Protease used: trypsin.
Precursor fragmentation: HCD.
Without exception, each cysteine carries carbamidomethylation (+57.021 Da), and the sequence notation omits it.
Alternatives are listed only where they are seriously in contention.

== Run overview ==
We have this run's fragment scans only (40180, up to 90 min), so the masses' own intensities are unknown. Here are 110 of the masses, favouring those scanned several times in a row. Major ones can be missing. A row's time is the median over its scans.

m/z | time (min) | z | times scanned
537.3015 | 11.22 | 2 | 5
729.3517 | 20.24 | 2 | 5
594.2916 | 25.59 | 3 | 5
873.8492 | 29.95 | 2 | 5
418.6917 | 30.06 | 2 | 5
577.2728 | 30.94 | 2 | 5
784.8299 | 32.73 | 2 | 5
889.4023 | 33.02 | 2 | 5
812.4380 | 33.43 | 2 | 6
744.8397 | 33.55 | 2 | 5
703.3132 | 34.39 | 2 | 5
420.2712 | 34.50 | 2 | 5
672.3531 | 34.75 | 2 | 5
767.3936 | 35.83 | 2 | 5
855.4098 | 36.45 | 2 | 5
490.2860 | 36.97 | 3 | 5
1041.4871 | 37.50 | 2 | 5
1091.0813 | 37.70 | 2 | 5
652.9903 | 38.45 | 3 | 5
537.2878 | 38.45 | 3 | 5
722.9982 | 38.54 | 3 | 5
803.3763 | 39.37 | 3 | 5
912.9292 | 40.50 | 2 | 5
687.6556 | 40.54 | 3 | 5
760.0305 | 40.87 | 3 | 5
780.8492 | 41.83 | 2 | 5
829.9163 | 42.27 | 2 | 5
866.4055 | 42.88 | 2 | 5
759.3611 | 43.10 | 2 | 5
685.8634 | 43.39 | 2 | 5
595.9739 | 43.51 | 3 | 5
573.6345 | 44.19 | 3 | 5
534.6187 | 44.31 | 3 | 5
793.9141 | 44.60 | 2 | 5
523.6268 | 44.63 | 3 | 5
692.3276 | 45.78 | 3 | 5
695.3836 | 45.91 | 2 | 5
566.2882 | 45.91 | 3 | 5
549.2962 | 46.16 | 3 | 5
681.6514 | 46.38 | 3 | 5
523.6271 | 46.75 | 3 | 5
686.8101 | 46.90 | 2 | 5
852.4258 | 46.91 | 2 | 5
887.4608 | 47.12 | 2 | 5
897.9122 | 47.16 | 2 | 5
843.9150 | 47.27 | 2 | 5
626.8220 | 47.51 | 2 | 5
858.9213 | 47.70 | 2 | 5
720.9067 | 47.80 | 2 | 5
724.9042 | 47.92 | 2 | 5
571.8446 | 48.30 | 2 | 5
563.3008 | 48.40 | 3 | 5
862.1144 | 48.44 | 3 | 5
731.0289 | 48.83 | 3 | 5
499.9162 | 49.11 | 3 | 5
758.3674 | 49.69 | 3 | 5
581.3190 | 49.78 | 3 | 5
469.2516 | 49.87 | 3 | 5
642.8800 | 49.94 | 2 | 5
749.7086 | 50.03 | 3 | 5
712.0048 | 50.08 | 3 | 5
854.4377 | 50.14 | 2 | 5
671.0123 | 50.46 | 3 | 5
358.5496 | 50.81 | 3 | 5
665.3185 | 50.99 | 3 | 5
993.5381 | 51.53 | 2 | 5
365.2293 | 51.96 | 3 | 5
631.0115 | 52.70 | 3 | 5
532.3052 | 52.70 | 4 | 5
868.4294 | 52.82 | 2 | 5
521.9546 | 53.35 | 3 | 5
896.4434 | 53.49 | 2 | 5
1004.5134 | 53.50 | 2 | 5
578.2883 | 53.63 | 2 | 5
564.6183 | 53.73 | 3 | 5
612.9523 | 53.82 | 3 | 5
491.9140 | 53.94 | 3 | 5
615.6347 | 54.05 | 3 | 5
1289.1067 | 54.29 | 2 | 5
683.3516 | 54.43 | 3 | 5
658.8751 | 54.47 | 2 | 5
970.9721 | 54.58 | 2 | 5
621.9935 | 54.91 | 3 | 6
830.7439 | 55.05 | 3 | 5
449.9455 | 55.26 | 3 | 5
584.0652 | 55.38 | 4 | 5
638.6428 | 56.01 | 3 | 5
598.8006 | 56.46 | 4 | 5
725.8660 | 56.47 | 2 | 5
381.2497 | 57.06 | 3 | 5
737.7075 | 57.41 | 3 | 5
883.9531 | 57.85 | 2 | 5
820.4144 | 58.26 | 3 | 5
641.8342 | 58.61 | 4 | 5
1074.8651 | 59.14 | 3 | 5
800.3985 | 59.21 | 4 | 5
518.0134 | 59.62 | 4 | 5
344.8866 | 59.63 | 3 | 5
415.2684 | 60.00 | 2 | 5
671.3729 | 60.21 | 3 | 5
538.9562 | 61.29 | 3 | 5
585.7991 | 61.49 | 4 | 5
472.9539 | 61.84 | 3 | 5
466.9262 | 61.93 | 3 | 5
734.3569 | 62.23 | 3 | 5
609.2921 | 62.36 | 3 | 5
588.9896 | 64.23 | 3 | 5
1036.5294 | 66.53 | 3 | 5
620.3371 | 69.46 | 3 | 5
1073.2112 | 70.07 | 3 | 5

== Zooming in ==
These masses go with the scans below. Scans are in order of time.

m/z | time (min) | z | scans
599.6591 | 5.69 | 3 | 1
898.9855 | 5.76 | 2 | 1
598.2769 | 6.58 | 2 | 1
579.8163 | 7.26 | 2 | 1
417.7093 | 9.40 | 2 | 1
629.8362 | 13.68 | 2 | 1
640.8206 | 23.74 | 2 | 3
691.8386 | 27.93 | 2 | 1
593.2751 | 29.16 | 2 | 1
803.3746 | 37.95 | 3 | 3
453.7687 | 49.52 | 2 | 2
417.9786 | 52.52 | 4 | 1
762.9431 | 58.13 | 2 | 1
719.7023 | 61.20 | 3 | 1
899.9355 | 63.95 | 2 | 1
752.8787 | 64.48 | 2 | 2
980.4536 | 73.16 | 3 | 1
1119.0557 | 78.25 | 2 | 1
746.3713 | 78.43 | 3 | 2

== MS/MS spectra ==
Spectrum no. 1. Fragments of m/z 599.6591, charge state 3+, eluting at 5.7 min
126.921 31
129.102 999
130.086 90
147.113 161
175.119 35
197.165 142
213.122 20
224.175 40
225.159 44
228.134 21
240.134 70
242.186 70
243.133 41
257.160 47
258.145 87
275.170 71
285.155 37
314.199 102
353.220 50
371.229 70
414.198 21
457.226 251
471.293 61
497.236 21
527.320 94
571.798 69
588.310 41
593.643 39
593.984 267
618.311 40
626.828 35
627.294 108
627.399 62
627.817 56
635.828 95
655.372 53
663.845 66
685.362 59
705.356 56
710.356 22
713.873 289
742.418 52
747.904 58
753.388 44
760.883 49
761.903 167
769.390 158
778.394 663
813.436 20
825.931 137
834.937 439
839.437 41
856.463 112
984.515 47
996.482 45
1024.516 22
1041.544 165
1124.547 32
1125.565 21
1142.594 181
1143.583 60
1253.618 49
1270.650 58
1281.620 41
Ion assignments: 129.102 -> y1-H2O+, 778.394 -> y14++, 834.937 -> y15++, 713.873 -> y13++, 593.984 -> precursor-NH3+++, 1142.594 -> y10+, 761.903 -> b14++, 1041.544 -> y9+, 147.113 -> y1+, 769.390 -> y14-H2O++, 825.931 -> b15++, 856.463 -> y7+, 314.199 -> y5++, 635.828 -> y11++, 527.320 -> b5+, 130.086 -> y1-NH3+, 258.145 -> y2-NH3+, 275.170 -> y2+, 371.229 -> b3+, 242.186 -> b2+, 571.798 -> y10++, 663.845 -> b12++, 627.399 -> y5+, 471.293 -> y4+, 685.362 -> y12++, 1270.650 -> y11+, 705.356 -> y13-NH3++, 655.372 -> b6+, 742.418 -> y6+, 353.220 -> b3-H2O+, 1253.618 -> y11-NH3+, 257.160 -> y2-H2O+, 984.515 -> y8+, 753.388 -> b14-NH3++, 225.159 -> b2-NH3+, 243.133 -> internal IE, 839.437 -> y7-NH3+, 224.175 -> b2-H2O+, 285.155 -> internal GVQ, 626.828 -> y11-H2O++, 1024.516 -> y9-NH3+, 414.198 -> internal EGVQ, 228.134 -> internal VQ, 1125.565 -> y10-NH3+
Peptide matches:
  KIEGVQTGQNDRPVQK	near certain

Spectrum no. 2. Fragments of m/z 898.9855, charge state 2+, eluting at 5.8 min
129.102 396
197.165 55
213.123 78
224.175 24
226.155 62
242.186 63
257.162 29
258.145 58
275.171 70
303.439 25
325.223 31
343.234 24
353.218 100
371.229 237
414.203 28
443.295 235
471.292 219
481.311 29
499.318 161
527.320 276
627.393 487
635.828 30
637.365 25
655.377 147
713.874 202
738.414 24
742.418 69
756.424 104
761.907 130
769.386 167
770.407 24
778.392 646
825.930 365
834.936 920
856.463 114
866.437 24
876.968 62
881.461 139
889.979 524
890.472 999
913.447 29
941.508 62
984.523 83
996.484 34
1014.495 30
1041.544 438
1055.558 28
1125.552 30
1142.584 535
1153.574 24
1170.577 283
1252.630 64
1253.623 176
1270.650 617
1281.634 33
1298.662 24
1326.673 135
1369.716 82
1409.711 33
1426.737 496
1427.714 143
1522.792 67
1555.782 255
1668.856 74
Same neutral mass as scan 1, in a different charge state and at about the same time. The peaks in common include that scan's y8+, y9+, y10+, y11+, y11++, y13++, y14++ and y15++.
Ion assignments: 890.472 -> precursor-NH3++, 834.936 -> y15++, 778.392 -> y14++, 1270.650 -> y11+, 1142.584 -> y10+, 889.979 -> precursor-H2O++, 1426.737 -> y13+, 627.393 -> y5+, 1041.544 -> y9+, 129.102 -> y1-H2O+, 825.930 -> b15++, 1170.577 -> b11+, 527.320 -> b5+, 1555.782 -> y14+, 371.229 -> b3+, 471.292 -> y4+, 713.874 -> y13++, 1253.623 -> y11-NH3+, 769.386 -> y14-H2O++, 655.377 -> b6+, 1326.673 -> b12+, 761.907 -> b14++, 856.463 -> y7+, 756.424 -> b7+, 353.218 -> b3-H2O+, 984.523 -> y8+, 1369.716 -> y12+, 1668.856 -> y15+, 275.171 -> y2+, 742.418 -> y6+, 1522.792 -> b14+, 1252.630 -> y11-H2O+, 242.186 -> b2+, 941.508 -> b9+, 258.145 -> y2-NH3+, 1409.711 -> y13-NH3+, 635.828 -> y11++, 257.162 -> y2-H2O+, 637.365 -> b6-H2O+, 738.414 -> b7-H2O+, 224.175 -> b2-H2O+, 343.234 -> a3+
Peptide matches:
  KIEGVQTGQNDRPVQK	near certain

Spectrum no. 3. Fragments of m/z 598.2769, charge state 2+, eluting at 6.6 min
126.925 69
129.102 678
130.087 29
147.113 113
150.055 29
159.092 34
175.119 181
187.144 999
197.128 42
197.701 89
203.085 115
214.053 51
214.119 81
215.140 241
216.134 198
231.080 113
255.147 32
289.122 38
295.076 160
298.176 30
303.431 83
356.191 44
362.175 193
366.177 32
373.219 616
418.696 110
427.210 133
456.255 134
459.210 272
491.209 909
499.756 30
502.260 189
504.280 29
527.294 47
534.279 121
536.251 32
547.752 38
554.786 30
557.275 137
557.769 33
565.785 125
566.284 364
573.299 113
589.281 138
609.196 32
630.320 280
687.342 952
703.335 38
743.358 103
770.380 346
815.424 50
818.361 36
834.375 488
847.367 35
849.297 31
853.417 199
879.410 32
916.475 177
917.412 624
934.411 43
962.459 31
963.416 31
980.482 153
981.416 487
Ion assignments: 187.144 -> a2+, 687.342 -> y7+, 491.209 -> y9++, 917.412 -> y9-CH4SO+, 373.219 -> y3+, 834.375 -> y8+, 981.416 -> y9+, 770.380 -> y8-CH4SO+, 630.320 -> y6+, 459.210 -> y9-CH4SO++, 215.140 -> b2+, 362.175 -> b3+, 502.260 -> y4+, 175.119 -> y1+, 295.076 -> internal M(ox)M(ox), 573.299 -> y5+, 356.191 -> y3-NH3+, 197.128 -> b2-H2O+, 547.752 -> y10++, 298.176 -> b3-CH4SO+
Peptide matches:
  TIM(ox)M(ox)GGAEPTR	near certain

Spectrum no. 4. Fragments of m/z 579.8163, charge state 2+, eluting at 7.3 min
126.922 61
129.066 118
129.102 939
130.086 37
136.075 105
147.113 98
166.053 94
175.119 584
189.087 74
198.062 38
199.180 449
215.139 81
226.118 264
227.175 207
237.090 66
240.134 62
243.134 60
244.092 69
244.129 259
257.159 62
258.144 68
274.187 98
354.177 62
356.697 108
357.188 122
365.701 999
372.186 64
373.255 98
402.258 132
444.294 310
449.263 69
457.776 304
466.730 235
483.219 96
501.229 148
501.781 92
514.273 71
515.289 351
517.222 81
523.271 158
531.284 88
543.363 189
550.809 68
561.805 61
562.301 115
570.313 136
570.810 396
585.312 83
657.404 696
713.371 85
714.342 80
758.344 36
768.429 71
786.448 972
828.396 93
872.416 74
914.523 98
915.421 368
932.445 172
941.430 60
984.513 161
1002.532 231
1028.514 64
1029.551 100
Ion assignments: 786.448 -> y7+, 657.404 -> y6+, 175.119 -> y1+, 570.810 -> precursor-NH3++, 515.289 -> y9++, 444.294 -> y4+, 457.776 -> y8++, 244.129 -> internal DK, 543.363 -> y5+, 501.229 -> b5+, 570.313 -> precursor-H2O++, 129.066 -> b2+, 373.255 -> y3+, 274.187 -> y2+, 483.219 -> b5-H2O+, 714.342 -> b7+, 768.429 -> y7-H2O+, 449.263 -> y8-NH3++, 244.092 -> b3+, 258.144 -> internal KE, 550.809 -> y10++, 372.186 -> b4+, 240.134 -> internal KE-H2O, 257.159 -> y2-NH3+, 354.177 -> b4-H2O+
Peptide matches:
  GADKENVAVVR via the M+1 peak	near certain

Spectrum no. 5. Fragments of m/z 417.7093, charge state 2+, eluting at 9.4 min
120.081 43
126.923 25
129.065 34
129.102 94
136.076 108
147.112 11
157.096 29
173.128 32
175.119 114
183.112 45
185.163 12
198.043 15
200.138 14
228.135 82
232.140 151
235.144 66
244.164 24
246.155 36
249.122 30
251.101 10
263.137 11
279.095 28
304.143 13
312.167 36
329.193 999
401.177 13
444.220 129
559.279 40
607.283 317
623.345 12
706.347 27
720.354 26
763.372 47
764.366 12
Ion assignments: 329.193 -> y3+, 607.283 -> y5+, 232.140 -> y2+, 444.220 -> y4+, 175.119 -> y1+, 136.076 -> imm. Y, 129.102 -> internal GV-CO, 228.135 -> b3+, 235.144 -> internal VY-CO, 763.372 -> y7+, 312.167 -> y3-NH3+, 129.065 -> b2+, 157.096 -> internal GV, 279.095 -> internal YD, 706.347 -> y6+, 200.138 -> a3+, 304.143 -> y5++, 263.137 -> internal VY, 251.101 -> internal YD-CO
Peptide matches:
  AGVYDPGR	near certain

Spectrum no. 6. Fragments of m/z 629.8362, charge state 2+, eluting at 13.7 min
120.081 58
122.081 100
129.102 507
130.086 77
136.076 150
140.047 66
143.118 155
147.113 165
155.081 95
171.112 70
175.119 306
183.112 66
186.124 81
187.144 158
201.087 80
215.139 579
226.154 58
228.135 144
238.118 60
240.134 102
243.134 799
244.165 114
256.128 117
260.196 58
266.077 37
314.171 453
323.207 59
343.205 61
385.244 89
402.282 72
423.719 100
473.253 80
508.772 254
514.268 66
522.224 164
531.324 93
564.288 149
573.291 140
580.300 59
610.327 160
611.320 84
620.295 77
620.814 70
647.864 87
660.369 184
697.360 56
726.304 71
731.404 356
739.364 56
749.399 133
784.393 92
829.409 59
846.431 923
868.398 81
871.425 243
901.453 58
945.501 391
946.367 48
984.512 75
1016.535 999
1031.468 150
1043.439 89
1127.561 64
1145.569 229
Ion assignments: 1016.535 -> y9+, 846.431 -> y7+, 243.134 -> b2+, 215.139 -> a2+, 314.171 -> b3+, 945.501 -> y8+, 731.404 -> y6+, 175.119 -> y1+, 508.772 -> y9++, 1145.569 -> y10+, 660.369 -> y5+, 143.118 -> internal AV-CO, 564.288 -> y10-H2O++, 573.291 -> y10++, 423.719 -> y7++, 531.324 -> y4+, 201.087 -> internal EA, 473.253 -> y8++, 402.282 -> y3+, 171.112 -> internal AV, 1127.561 -> y10-H2O+, 829.409 -> y7-NH3+
Peptide matches:
  IEAVDAEEVKR	near certain

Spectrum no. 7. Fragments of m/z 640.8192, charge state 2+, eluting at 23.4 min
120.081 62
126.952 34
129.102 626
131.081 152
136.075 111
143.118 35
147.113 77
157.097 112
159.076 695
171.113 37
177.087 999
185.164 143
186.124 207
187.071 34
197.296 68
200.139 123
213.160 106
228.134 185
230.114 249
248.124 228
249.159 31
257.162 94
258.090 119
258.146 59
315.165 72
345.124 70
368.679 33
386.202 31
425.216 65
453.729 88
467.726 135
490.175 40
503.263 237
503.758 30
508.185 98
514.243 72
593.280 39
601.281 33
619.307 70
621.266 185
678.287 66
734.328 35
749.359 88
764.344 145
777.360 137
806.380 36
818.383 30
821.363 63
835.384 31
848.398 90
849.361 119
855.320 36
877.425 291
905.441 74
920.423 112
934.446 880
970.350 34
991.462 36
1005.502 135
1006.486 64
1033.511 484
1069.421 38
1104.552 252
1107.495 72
Ion assignments: 177.087 -> y2+, 934.446 -> b9+, 159.076 -> y2-H2O+, 129.102 -> internal GV-CO, 1033.511 -> b10+, 877.425 -> b8+, 1104.552 -> b11+, 230.114 -> y3-H2O+, 248.124 -> y3+, 186.124 -> internal GK, 228.134 -> internal GVA, 621.266 -> internal PCSYI, 764.344 -> b7+, 467.726 -> b9++, 258.090 -> internal PC, 157.097 -> internal GV, 136.075 -> imm. Y, 508.185 -> internal PCSY, 257.162 -> b3+, 514.243 -> b5+, 315.165 -> internal GVAS, 345.124 -> internal PCS, 258.146 -> internal VAS, 171.113 -> internal IG, 143.118 -> internal IG-CO, 601.281 -> b6+, 386.202 -> y5-H2O+
Peptide matches:
  AGKPCSYIGVASA	near certain

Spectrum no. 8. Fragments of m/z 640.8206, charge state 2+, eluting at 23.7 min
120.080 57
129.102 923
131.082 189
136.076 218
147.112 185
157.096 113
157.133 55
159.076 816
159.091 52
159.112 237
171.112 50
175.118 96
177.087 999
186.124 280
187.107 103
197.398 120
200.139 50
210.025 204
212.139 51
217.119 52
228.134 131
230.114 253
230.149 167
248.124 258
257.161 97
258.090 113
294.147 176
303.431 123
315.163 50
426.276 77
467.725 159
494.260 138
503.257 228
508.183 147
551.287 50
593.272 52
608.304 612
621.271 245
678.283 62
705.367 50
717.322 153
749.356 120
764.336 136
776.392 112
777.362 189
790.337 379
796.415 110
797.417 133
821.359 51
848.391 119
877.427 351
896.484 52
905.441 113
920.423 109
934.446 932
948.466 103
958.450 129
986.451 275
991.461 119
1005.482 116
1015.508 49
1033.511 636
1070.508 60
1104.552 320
The same precursor as scan 7 and at about the same time. The peaks in common include that scan's b7+, b8+, b9+, b9++, b10+, b11+, y2+ and y3+.
Ion assignments: 177.087 -> y2+, 934.446 -> b9+, 129.102 -> internal GV-CO, 159.076 -> y2-H2O+, 1033.511 -> b10+, 877.427 -> b8+, 1104.552 -> b11+, 186.124 -> internal GK, 248.124 -> y3+, 230.114 -> y3-H2O+, 621.271 -> internal PCSYI, 136.076 -> imm. Y, 467.725 -> b9++, 508.183 -> internal PCSY, 764.336 -> b7+, 228.134 -> internal GVA, 258.090 -> internal PC, 157.096 -> internal GV, 257.161 -> b3+, 171.112 -> internal IG, 315.163 -> internal GVAS, 1015.508 -> b10-H2O+
Peptide matches:
  AGKPCSYIGVASA	near certain

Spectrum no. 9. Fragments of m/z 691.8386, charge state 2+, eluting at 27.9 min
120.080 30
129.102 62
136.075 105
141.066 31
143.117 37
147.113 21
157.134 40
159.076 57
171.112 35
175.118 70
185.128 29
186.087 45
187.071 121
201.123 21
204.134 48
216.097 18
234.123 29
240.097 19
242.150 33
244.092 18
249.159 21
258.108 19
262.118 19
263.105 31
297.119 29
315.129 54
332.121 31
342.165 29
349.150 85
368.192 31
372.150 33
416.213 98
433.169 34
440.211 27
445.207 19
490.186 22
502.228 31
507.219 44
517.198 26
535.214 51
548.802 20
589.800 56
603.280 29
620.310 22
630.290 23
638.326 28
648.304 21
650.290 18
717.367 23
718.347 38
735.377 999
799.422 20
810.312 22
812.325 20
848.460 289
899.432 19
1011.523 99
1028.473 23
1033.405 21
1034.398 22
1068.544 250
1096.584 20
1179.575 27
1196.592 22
Ion assignments: 735.377 -> y6+, 848.460 -> y7+, 1068.544 -> y9+, 187.071 -> b2+, 136.075 -> imm. Y, 1011.523 -> y8+, 349.150 -> internal QGY, 175.118 -> y1+, 159.076 -> a2+, 589.800 -> y10-H2O++, 315.129 -> b3+, 535.214 -> b5+, 186.087 -> internal QG, 507.219 -> a5+, 718.347 -> y6-NH3+, 372.150 -> b4+, 368.192 -> y6++, 297.119 -> b3-H2O+, 638.326 -> y5+, 1179.575 -> y10-NH3+, 517.198 -> b5-H2O+, 630.290 -> b6-H2O+, 717.367 -> y6-H2O+, 620.310 -> y5-H2O+, 1196.592 -> y10+, 258.108 -> internal EQ, 240.097 -> internal EQ-H2O
Peptide matches:
  GEQGYIPSNYVR	near certain

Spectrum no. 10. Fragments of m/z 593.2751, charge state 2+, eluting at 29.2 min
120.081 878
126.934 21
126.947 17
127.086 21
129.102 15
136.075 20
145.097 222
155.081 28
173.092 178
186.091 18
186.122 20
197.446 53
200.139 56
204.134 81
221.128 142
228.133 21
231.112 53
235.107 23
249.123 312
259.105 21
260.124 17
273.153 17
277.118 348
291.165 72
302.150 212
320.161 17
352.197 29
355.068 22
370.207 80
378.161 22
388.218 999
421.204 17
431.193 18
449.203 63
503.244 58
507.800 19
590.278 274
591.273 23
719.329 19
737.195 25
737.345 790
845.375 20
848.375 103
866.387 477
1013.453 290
Ion assignments: 388.218 -> y4+, 120.081 -> imm. F, 737.345 -> y7+, 866.387 -> y8+, 277.118 -> internal FE, 249.123 -> internal TF, 1013.453 -> y9+, 590.278 -> y6+, 145.097 -> a2+, 302.150 -> b3-H2O+, 173.092 -> b2+, 221.128 -> internal TF-CO, 848.375 -> y8-H2O+, 204.134 -> y2+, 370.207 -> y4-H2O+, 291.165 -> y3+, 449.203 -> b4+, 503.244 -> y5+, 231.112 -> internal TF-H2O, 155.081 -> b2-H2O+, 235.107 -> internal FS, 259.105 -> internal FE-H2O, 186.122 -> y2-H2O+, 719.329 -> y7-H2O+, 431.193 -> b4-H2O+, 273.153 -> y3-H2O+, 320.161 -> b3+, 129.102 -> y1-H2O+
Peptide matches:
  ATFEFSDPSGK	near certain

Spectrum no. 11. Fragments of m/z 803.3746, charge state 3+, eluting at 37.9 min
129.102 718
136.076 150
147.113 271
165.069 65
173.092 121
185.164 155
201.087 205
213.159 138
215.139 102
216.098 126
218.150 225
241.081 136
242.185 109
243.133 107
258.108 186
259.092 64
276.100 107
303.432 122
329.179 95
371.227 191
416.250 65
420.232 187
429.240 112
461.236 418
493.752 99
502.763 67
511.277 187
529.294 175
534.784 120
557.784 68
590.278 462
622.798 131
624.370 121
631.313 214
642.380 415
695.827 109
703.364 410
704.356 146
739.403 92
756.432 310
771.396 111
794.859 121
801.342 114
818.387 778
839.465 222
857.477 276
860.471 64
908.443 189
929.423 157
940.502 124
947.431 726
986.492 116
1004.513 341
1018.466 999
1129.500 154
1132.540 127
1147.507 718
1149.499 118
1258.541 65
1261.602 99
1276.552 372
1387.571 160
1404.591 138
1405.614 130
Ion assignments: -
Peptide matches: no peptide assigned

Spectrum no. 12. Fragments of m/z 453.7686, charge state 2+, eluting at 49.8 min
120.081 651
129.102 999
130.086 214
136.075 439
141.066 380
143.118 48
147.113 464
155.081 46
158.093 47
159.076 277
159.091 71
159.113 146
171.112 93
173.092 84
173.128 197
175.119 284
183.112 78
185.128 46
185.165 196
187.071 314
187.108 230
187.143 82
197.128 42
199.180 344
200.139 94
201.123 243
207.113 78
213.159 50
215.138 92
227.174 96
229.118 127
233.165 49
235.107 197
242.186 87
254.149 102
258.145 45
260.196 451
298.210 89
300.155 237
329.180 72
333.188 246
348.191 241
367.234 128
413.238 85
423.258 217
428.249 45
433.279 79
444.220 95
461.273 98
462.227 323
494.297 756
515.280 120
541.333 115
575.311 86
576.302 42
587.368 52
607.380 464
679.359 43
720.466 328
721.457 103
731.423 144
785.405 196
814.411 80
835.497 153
Ion assignments: 129.102 -> y1-H2O+, 494.297 -> y4+, 147.113 -> y1+, 607.380 -> y5+, 260.196 -> y2+, 136.075 -> imm. Y, 720.466 -> y6+, 187.071 -> b2+, 159.076 -> a2+, 348.191 -> internal IAY, 300.155 -> b3+, 423.258 -> y3+, 130.086 -> y1-NH3+, 835.497 -> y7+, 461.273 -> internal LIAY, 298.210 -> internal LIA, 242.186 -> y2-H2O+, 413.238 -> b4+
Peptide matches:
  ADLIAYLK	near certain

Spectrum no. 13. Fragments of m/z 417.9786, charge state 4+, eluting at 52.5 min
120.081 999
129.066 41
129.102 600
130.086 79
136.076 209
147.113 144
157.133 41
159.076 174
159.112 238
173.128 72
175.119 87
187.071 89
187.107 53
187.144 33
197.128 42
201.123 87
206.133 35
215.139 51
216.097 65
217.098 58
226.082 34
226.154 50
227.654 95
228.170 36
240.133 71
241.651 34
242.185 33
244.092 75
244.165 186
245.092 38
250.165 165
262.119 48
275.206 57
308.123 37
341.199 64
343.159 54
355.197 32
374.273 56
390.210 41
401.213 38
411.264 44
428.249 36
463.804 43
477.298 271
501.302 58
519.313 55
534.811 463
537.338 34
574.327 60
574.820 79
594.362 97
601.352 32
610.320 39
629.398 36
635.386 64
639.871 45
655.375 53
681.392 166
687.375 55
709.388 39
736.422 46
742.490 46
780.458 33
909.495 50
Ion assignments: 120.081 -> imm. F, 129.102 -> y1-H2O+, 136.076 -> imm. Y, 681.392 -> y6+, 147.113 -> y1+, 594.362 -> y5+, 574.820 -> y10-NH3++, 130.086 -> y1-NH3+, 341.199 -> y6++, 574.327 -> y10-H2O++, 275.206 -> y2+, 374.273 -> y3+, 909.495 -> y8+, 262.119 -> b2+, 639.871 -> y11++, 245.092 -> b2-NH3+, 308.123 -> internal SGY, 537.338 -> y4+, 780.458 -> y7+
Peptide matches:
  FNEIQKEVSGYVKK	near certain

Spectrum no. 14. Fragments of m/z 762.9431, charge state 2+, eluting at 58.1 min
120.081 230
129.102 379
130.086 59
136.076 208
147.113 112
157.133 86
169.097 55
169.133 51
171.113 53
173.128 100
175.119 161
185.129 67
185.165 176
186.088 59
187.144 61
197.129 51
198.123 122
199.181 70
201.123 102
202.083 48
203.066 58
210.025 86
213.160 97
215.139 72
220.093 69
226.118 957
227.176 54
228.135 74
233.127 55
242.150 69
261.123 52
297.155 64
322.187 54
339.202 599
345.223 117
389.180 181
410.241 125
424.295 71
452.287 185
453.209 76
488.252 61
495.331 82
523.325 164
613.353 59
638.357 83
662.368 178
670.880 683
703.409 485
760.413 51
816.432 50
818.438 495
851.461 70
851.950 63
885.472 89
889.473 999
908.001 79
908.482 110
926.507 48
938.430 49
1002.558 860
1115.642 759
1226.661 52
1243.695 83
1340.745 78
Ion assignments: 889.473 -> y9+, 226.118 -> internal PQ, 1002.558 -> y10+, 1115.642 -> y11+, 670.880 -> y13++, 339.202 -> internal PQL, 818.438 -> y8+, 703.409 -> y7+, 452.287 -> internal PQLL, 662.368 -> y13-NH3++, 523.325 -> b5+, 175.119 -> y1+, 410.241 -> b4+, 198.123 -> internal PQ-CO, 345.223 -> y3+, 157.133 -> a2+, 1243.695 -> y12+, 495.331 -> a5+, 1340.745 -> y13+, 215.139 -> internal TI, 199.181 -> internal LL-CO, 242.150 -> internal QL, 185.129 -> b2+, 297.155 -> internal APQ, 187.144 -> internal TI-CO, 613.353 -> y12-H2O++, 169.097 -> internal AP, 227.176 -> internal LL, 171.113 -> internal IG, 197.129 -> internal TI-H2O
Peptide matches:
  LAPQLLADGSTIGLR	near certain

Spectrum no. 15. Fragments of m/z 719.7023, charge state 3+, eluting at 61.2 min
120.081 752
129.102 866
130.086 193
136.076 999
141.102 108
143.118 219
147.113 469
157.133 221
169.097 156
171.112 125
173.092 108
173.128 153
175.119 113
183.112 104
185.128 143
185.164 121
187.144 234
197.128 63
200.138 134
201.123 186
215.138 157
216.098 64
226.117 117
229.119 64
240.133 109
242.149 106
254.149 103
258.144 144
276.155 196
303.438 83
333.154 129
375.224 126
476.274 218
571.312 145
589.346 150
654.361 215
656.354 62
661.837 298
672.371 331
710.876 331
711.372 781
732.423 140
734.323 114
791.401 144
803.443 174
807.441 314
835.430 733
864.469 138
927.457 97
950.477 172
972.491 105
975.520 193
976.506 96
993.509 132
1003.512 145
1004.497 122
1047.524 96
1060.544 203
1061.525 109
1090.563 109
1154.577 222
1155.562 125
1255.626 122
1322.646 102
Ion assignments: 136.076 -> imm. Y, 129.102 -> y1-H2O+, 120.081 -> b2-NH3++, 835.430 -> b7+, 147.113 -> y1+, 672.371 -> b6+, 661.837 -> y12++, 1154.577 -> y10+, 476.274 -> y4+, 654.361 -> b6-H2O+, 1060.544 -> b10+, 276.155 -> y2+, 975.520 -> a9+, 130.086 -> y1-NH3+, 201.123 -> internal VT, 803.443 -> y7+, 950.477 -> y8+, 169.097 -> internal PA, 173.128 -> internal VT-CO, 589.346 -> y5+, 1003.512 -> b9+, 571.312 -> b5+, 258.144 -> y2-H2O+, 226.117 -> internal PAG, 141.102 -> internal PA-CO, 183.112 -> internal VT-H2O, 1322.646 -> y12+
Peptide matches:
  VRTDVTYPAGFM(ox)DVISIEK	near certain

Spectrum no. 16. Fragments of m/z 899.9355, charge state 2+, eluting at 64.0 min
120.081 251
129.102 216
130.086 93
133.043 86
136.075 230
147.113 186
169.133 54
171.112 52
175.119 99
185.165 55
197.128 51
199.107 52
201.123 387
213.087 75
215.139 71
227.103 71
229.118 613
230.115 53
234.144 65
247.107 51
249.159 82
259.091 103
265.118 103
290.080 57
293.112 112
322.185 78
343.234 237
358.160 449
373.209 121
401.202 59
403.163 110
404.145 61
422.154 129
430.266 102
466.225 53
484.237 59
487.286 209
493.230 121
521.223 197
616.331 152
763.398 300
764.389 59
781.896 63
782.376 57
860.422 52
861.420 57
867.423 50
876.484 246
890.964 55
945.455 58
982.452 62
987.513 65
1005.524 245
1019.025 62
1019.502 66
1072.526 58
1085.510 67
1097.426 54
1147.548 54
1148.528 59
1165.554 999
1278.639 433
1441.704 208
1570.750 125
Ion assignments: -
Peptide matches: no reliable match

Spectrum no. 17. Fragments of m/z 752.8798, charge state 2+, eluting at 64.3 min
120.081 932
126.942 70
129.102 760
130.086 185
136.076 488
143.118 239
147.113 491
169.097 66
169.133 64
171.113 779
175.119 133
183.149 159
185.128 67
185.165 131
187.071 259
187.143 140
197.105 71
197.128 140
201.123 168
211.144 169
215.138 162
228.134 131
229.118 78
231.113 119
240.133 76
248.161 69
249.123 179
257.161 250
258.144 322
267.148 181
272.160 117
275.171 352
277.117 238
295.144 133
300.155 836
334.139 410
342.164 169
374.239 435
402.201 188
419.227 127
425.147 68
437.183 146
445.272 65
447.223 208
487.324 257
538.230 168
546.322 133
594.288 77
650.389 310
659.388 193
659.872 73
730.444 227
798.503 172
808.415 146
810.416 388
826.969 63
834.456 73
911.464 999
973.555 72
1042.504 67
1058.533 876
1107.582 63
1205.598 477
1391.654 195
Ion assignments: 911.464 -> y7+, 120.081 -> imm. F, 1058.533 -> y8+, 300.155 -> b3+, 171.113 -> b2+, 129.102 -> y1-H2O+, 147.113 -> y1+, 136.076 -> imm. Y, 1205.598 -> y9+, 374.239 -> y3+, 334.139 -> internal GEF, 810.416 -> y6+, 275.171 -> y2+, 258.144 -> y2-NH3+, 650.389 -> y5+, 187.071 -> internal GE, 487.324 -> y4+, 257.161 -> y2-H2O+, 143.118 -> a2+, 277.117 -> internal EF, 447.223 -> b4+, 1391.654 -> y11+, 130.086 -> y1-NH3+, 267.148 -> internal FF-CO, 249.123 -> internal FT, 538.230 -> internal TCYL, 437.183 -> internal CYL, 295.144 -> internal FF, 228.134 -> internal VQ, 419.227 -> a4+, 231.113 -> internal FT-H2O, 272.160 -> a3+, 594.288 -> b5+, 425.147 -> internal TCY
Peptide matches:
  LGEFFTCYLVQK	near certain

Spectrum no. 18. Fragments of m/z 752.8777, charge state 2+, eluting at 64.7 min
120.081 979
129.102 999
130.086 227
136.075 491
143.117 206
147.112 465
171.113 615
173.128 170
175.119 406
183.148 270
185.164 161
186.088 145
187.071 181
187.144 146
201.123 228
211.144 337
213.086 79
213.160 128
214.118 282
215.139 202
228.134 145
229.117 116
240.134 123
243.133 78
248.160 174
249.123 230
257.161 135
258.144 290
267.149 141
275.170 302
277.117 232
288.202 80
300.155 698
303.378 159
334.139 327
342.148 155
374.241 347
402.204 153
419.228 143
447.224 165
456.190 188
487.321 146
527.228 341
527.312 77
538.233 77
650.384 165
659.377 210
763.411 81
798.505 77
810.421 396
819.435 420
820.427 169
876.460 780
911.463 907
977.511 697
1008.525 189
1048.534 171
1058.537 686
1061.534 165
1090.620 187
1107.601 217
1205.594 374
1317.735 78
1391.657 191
The same precursor as scan 17 and at about the same time. Recurring here: scan 17's y3+, y4+, y5+, y6+, y7+, y8+, y9+ and y11+.
Ion assignments: 129.102 -> y1-H2O+, 120.081 -> imm. F, 911.463 -> y7+, 300.155 -> b3+, 1058.537 -> y8+, 171.113 -> b2+, 136.075 -> imm. Y, 147.112 -> y1+, 810.421 -> y6+, 1205.594 -> y9+, 374.241 -> y3+, 334.139 -> internal GEF, 275.170 -> y2+, 258.144 -> y2-NH3+, 277.117 -> internal EF, 249.123 -> internal FT, 130.086 -> y1-NH3+, 143.117 -> a2+, 1391.657 -> y11+, 187.071 -> internal GE, 447.224 -> b4+, 650.384 -> y5+, 185.164 -> internal LV-CO, 487.321 -> y4+, 228.134 -> internal VQ, 419.228 -> a4+, 257.161 -> y2-H2O+, 213.160 -> internal LV, 538.233 -> internal TCYL
Peptide matches:
  LGEFFTCYLVQK	near certain

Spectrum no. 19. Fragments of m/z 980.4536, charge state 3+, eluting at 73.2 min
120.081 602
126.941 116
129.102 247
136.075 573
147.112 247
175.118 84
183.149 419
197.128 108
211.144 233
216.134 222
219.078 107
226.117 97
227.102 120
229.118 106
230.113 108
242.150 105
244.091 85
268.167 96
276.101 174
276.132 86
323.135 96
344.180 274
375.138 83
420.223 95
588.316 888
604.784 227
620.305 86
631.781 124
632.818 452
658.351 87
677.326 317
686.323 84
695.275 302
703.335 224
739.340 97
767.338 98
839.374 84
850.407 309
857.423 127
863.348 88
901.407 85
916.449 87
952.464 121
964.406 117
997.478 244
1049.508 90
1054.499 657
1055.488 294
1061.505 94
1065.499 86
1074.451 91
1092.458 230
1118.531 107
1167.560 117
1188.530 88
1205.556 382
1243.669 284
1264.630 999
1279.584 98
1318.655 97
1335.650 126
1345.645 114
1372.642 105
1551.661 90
Ion assignments: -
Peptide matches: not identified

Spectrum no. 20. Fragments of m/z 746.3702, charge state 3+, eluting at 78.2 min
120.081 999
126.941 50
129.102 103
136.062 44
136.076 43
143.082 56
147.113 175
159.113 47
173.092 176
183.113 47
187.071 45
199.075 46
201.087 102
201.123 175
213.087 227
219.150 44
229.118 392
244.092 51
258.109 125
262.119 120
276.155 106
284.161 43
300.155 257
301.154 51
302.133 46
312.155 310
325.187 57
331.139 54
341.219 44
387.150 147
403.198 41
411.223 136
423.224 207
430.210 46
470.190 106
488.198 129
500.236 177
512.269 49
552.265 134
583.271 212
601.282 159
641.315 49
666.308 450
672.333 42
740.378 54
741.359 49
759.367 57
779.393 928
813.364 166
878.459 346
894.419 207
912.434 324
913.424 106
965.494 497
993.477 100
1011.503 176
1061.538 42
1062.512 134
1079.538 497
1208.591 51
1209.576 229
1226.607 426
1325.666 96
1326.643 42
Ion assignments: 120.081 -> imm. F, 779.393 -> y6+, 1079.538 -> y9+, 965.494 -> y8+, 666.308 -> y5+, 1226.607 -> y10+, 229.118 -> b2+, 878.459 -> y7+, 912.434 -> b9+, 312.155 -> internal PDV, 300.155 -> b3+, 1209.576 -> y10-NH3+, 213.087 -> internal PD, 583.271 -> b6-H2O+, 423.224 -> y3+, 894.419 -> b9-H2O+, 500.236 -> b5+, 173.092 -> internal AE-CO, 1011.503 -> b10+, 201.123 -> a2+, 147.113 -> y1+, 813.364 -> b8+, 601.282 -> b6+, 387.150 -> internal DAAE, 411.223 -> internal PDVV, 1062.512 -> y19++, 552.265 -> y4+, 258.109 -> internal DAA, 262.119 -> internal FN, 276.155 -> y2+, 129.102 -> y1-H2O+, 201.087 -> internal AE, 993.477 -> b10-H2O+, 1325.666 -> y11+, 143.082 -> internal AA, 1208.591 -> y10-H2O+, 244.092 -> internal NE, 302.133 -> internal AET, 187.071 -> internal DA, 1061.538 -> y9-H2O+, 672.333 -> internal PDVVFN
Peptide matches:
  IDAAETPDVVFNSVLNEFEK	near certain

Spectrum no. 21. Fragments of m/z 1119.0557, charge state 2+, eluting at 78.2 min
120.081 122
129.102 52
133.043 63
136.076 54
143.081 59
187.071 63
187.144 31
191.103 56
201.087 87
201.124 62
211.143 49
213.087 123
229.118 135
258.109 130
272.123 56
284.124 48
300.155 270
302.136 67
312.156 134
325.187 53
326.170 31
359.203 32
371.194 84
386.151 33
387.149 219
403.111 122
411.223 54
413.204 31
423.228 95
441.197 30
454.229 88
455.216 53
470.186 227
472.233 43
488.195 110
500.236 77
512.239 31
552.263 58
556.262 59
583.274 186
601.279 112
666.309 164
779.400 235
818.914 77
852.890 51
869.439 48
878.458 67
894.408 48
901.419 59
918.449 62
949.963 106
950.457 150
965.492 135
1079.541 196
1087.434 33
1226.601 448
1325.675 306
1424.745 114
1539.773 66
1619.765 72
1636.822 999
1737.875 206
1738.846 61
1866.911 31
The same neutral mass as scan 20, in a different charge state and at about the same time. Shared peaks include that scan's y4+, y5+, y6+, y7+, y8+, y9+, y10+ and y11+.
Ion assignments: 1636.822 -> y14+, 1226.601 -> y10+, 1325.675 -> y11+, 300.155 -> b3+, 779.400 -> y6+, 387.149 -> internal DAAE, 1737.875 -> y15+, 1079.541 -> y9+, 583.274 -> b6-H2O+, 666.309 -> y5+, 229.118 -> b2+, 965.492 -> y8+, 312.156 -> internal PDV, 258.109 -> internal DAA, 213.087 -> internal PD, 120.081 -> imm. F, 1424.745 -> y12+, 601.279 -> b6+, 423.228 -> y3+, 201.087 -> internal AE, 371.194 -> b4+, 500.236 -> b5+, 818.914 -> y14++, 302.136 -> internal AET, 878.458 -> y7+, 1539.773 -> y13+, 187.071 -> internal DA, 201.124 -> a2+, 143.081 -> internal AA, 552.263 -> y4+, 272.123 -> internal AAE, 411.223 -> internal PDVV, 129.102 -> y1-H2O+, 284.124 -> internal AET-H2O, 869.439 -> y15++, 1866.911 -> y16+, 413.204 -> internal TPDV
Peptide matches:
  IDAAETPDVVFNSVLNEFEK	near certain

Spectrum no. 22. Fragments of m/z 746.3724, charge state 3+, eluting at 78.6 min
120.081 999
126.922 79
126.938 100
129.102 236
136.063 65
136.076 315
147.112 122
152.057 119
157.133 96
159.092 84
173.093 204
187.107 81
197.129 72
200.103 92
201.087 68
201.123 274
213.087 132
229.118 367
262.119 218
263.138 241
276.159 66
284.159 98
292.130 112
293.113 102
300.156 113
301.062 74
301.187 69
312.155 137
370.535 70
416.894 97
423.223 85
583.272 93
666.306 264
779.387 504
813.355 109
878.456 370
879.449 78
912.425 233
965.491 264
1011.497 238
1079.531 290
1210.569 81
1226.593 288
Same neutral mass as scan 21, at another charge and at about the same time. The peaks in common include that scan's b3+, y3+, y5+, y6+, y7+, y8+, y9+ and y10+.
Ion assignments: 120.081 -> imm. F, 779.387 -> y6+, 878.456 -> y7+, 229.118 -> b2+, 1079.531 -> y9+, 1226.593 -> y10+, 201.123 -> a2+, 666.306 -> y5+, 965.491 -> y8+, 1011.497 -> b10+, 129.102 -> y1-H2O+, 912.425 -> b9+, 262.119 -> internal FN, 173.093 -> internal AE-CO, 312.155 -> internal PDV, 213.087 -> internal PD, 147.112 -> y1+, 300.156 -> b3+, 813.355 -> b8+, 583.272 -> b6-H2O+, 423.223 -> y3+, 187.107 -> internal SV, 201.087 -> internal AE, 276.159 -> y2+
Peptide matches:
  IDAAETPDVVFNSVLNEFEK	near certain

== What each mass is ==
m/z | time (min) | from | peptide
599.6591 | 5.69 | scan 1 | KIEGVQTGQNDRPVQK
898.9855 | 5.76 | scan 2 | KIEGVQTGQNDRPVQK
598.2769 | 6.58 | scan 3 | TIM(ox)M(ox)GGAEPTR
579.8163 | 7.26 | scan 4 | GADKENVAVVR via the M+1 peak
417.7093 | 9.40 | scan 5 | AGVYDPGR
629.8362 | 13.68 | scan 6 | IEAVDAEEVKR
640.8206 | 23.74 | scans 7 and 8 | AGKPCSYIGVASA
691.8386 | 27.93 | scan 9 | GEQGYIPSNYVR
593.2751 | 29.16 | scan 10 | ATFEFSDPSGK
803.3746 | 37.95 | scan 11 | unassigned
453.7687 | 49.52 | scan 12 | ADLIAYLK
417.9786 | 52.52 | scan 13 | FNEIQKEVSGYVKK
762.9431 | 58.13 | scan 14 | LAPQLLADGSTIGLR
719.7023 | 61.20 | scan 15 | VRTDVTYPAGFM(ox)DVISIEK
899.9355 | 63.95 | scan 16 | unassigned
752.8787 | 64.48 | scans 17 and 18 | LGEFFTCYLVQK
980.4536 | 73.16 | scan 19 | unassigned
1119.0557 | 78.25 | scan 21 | IDAAETPDVVFNSVLNEFEK
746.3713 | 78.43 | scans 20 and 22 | IDAAETPDVVFNSVLNEFEK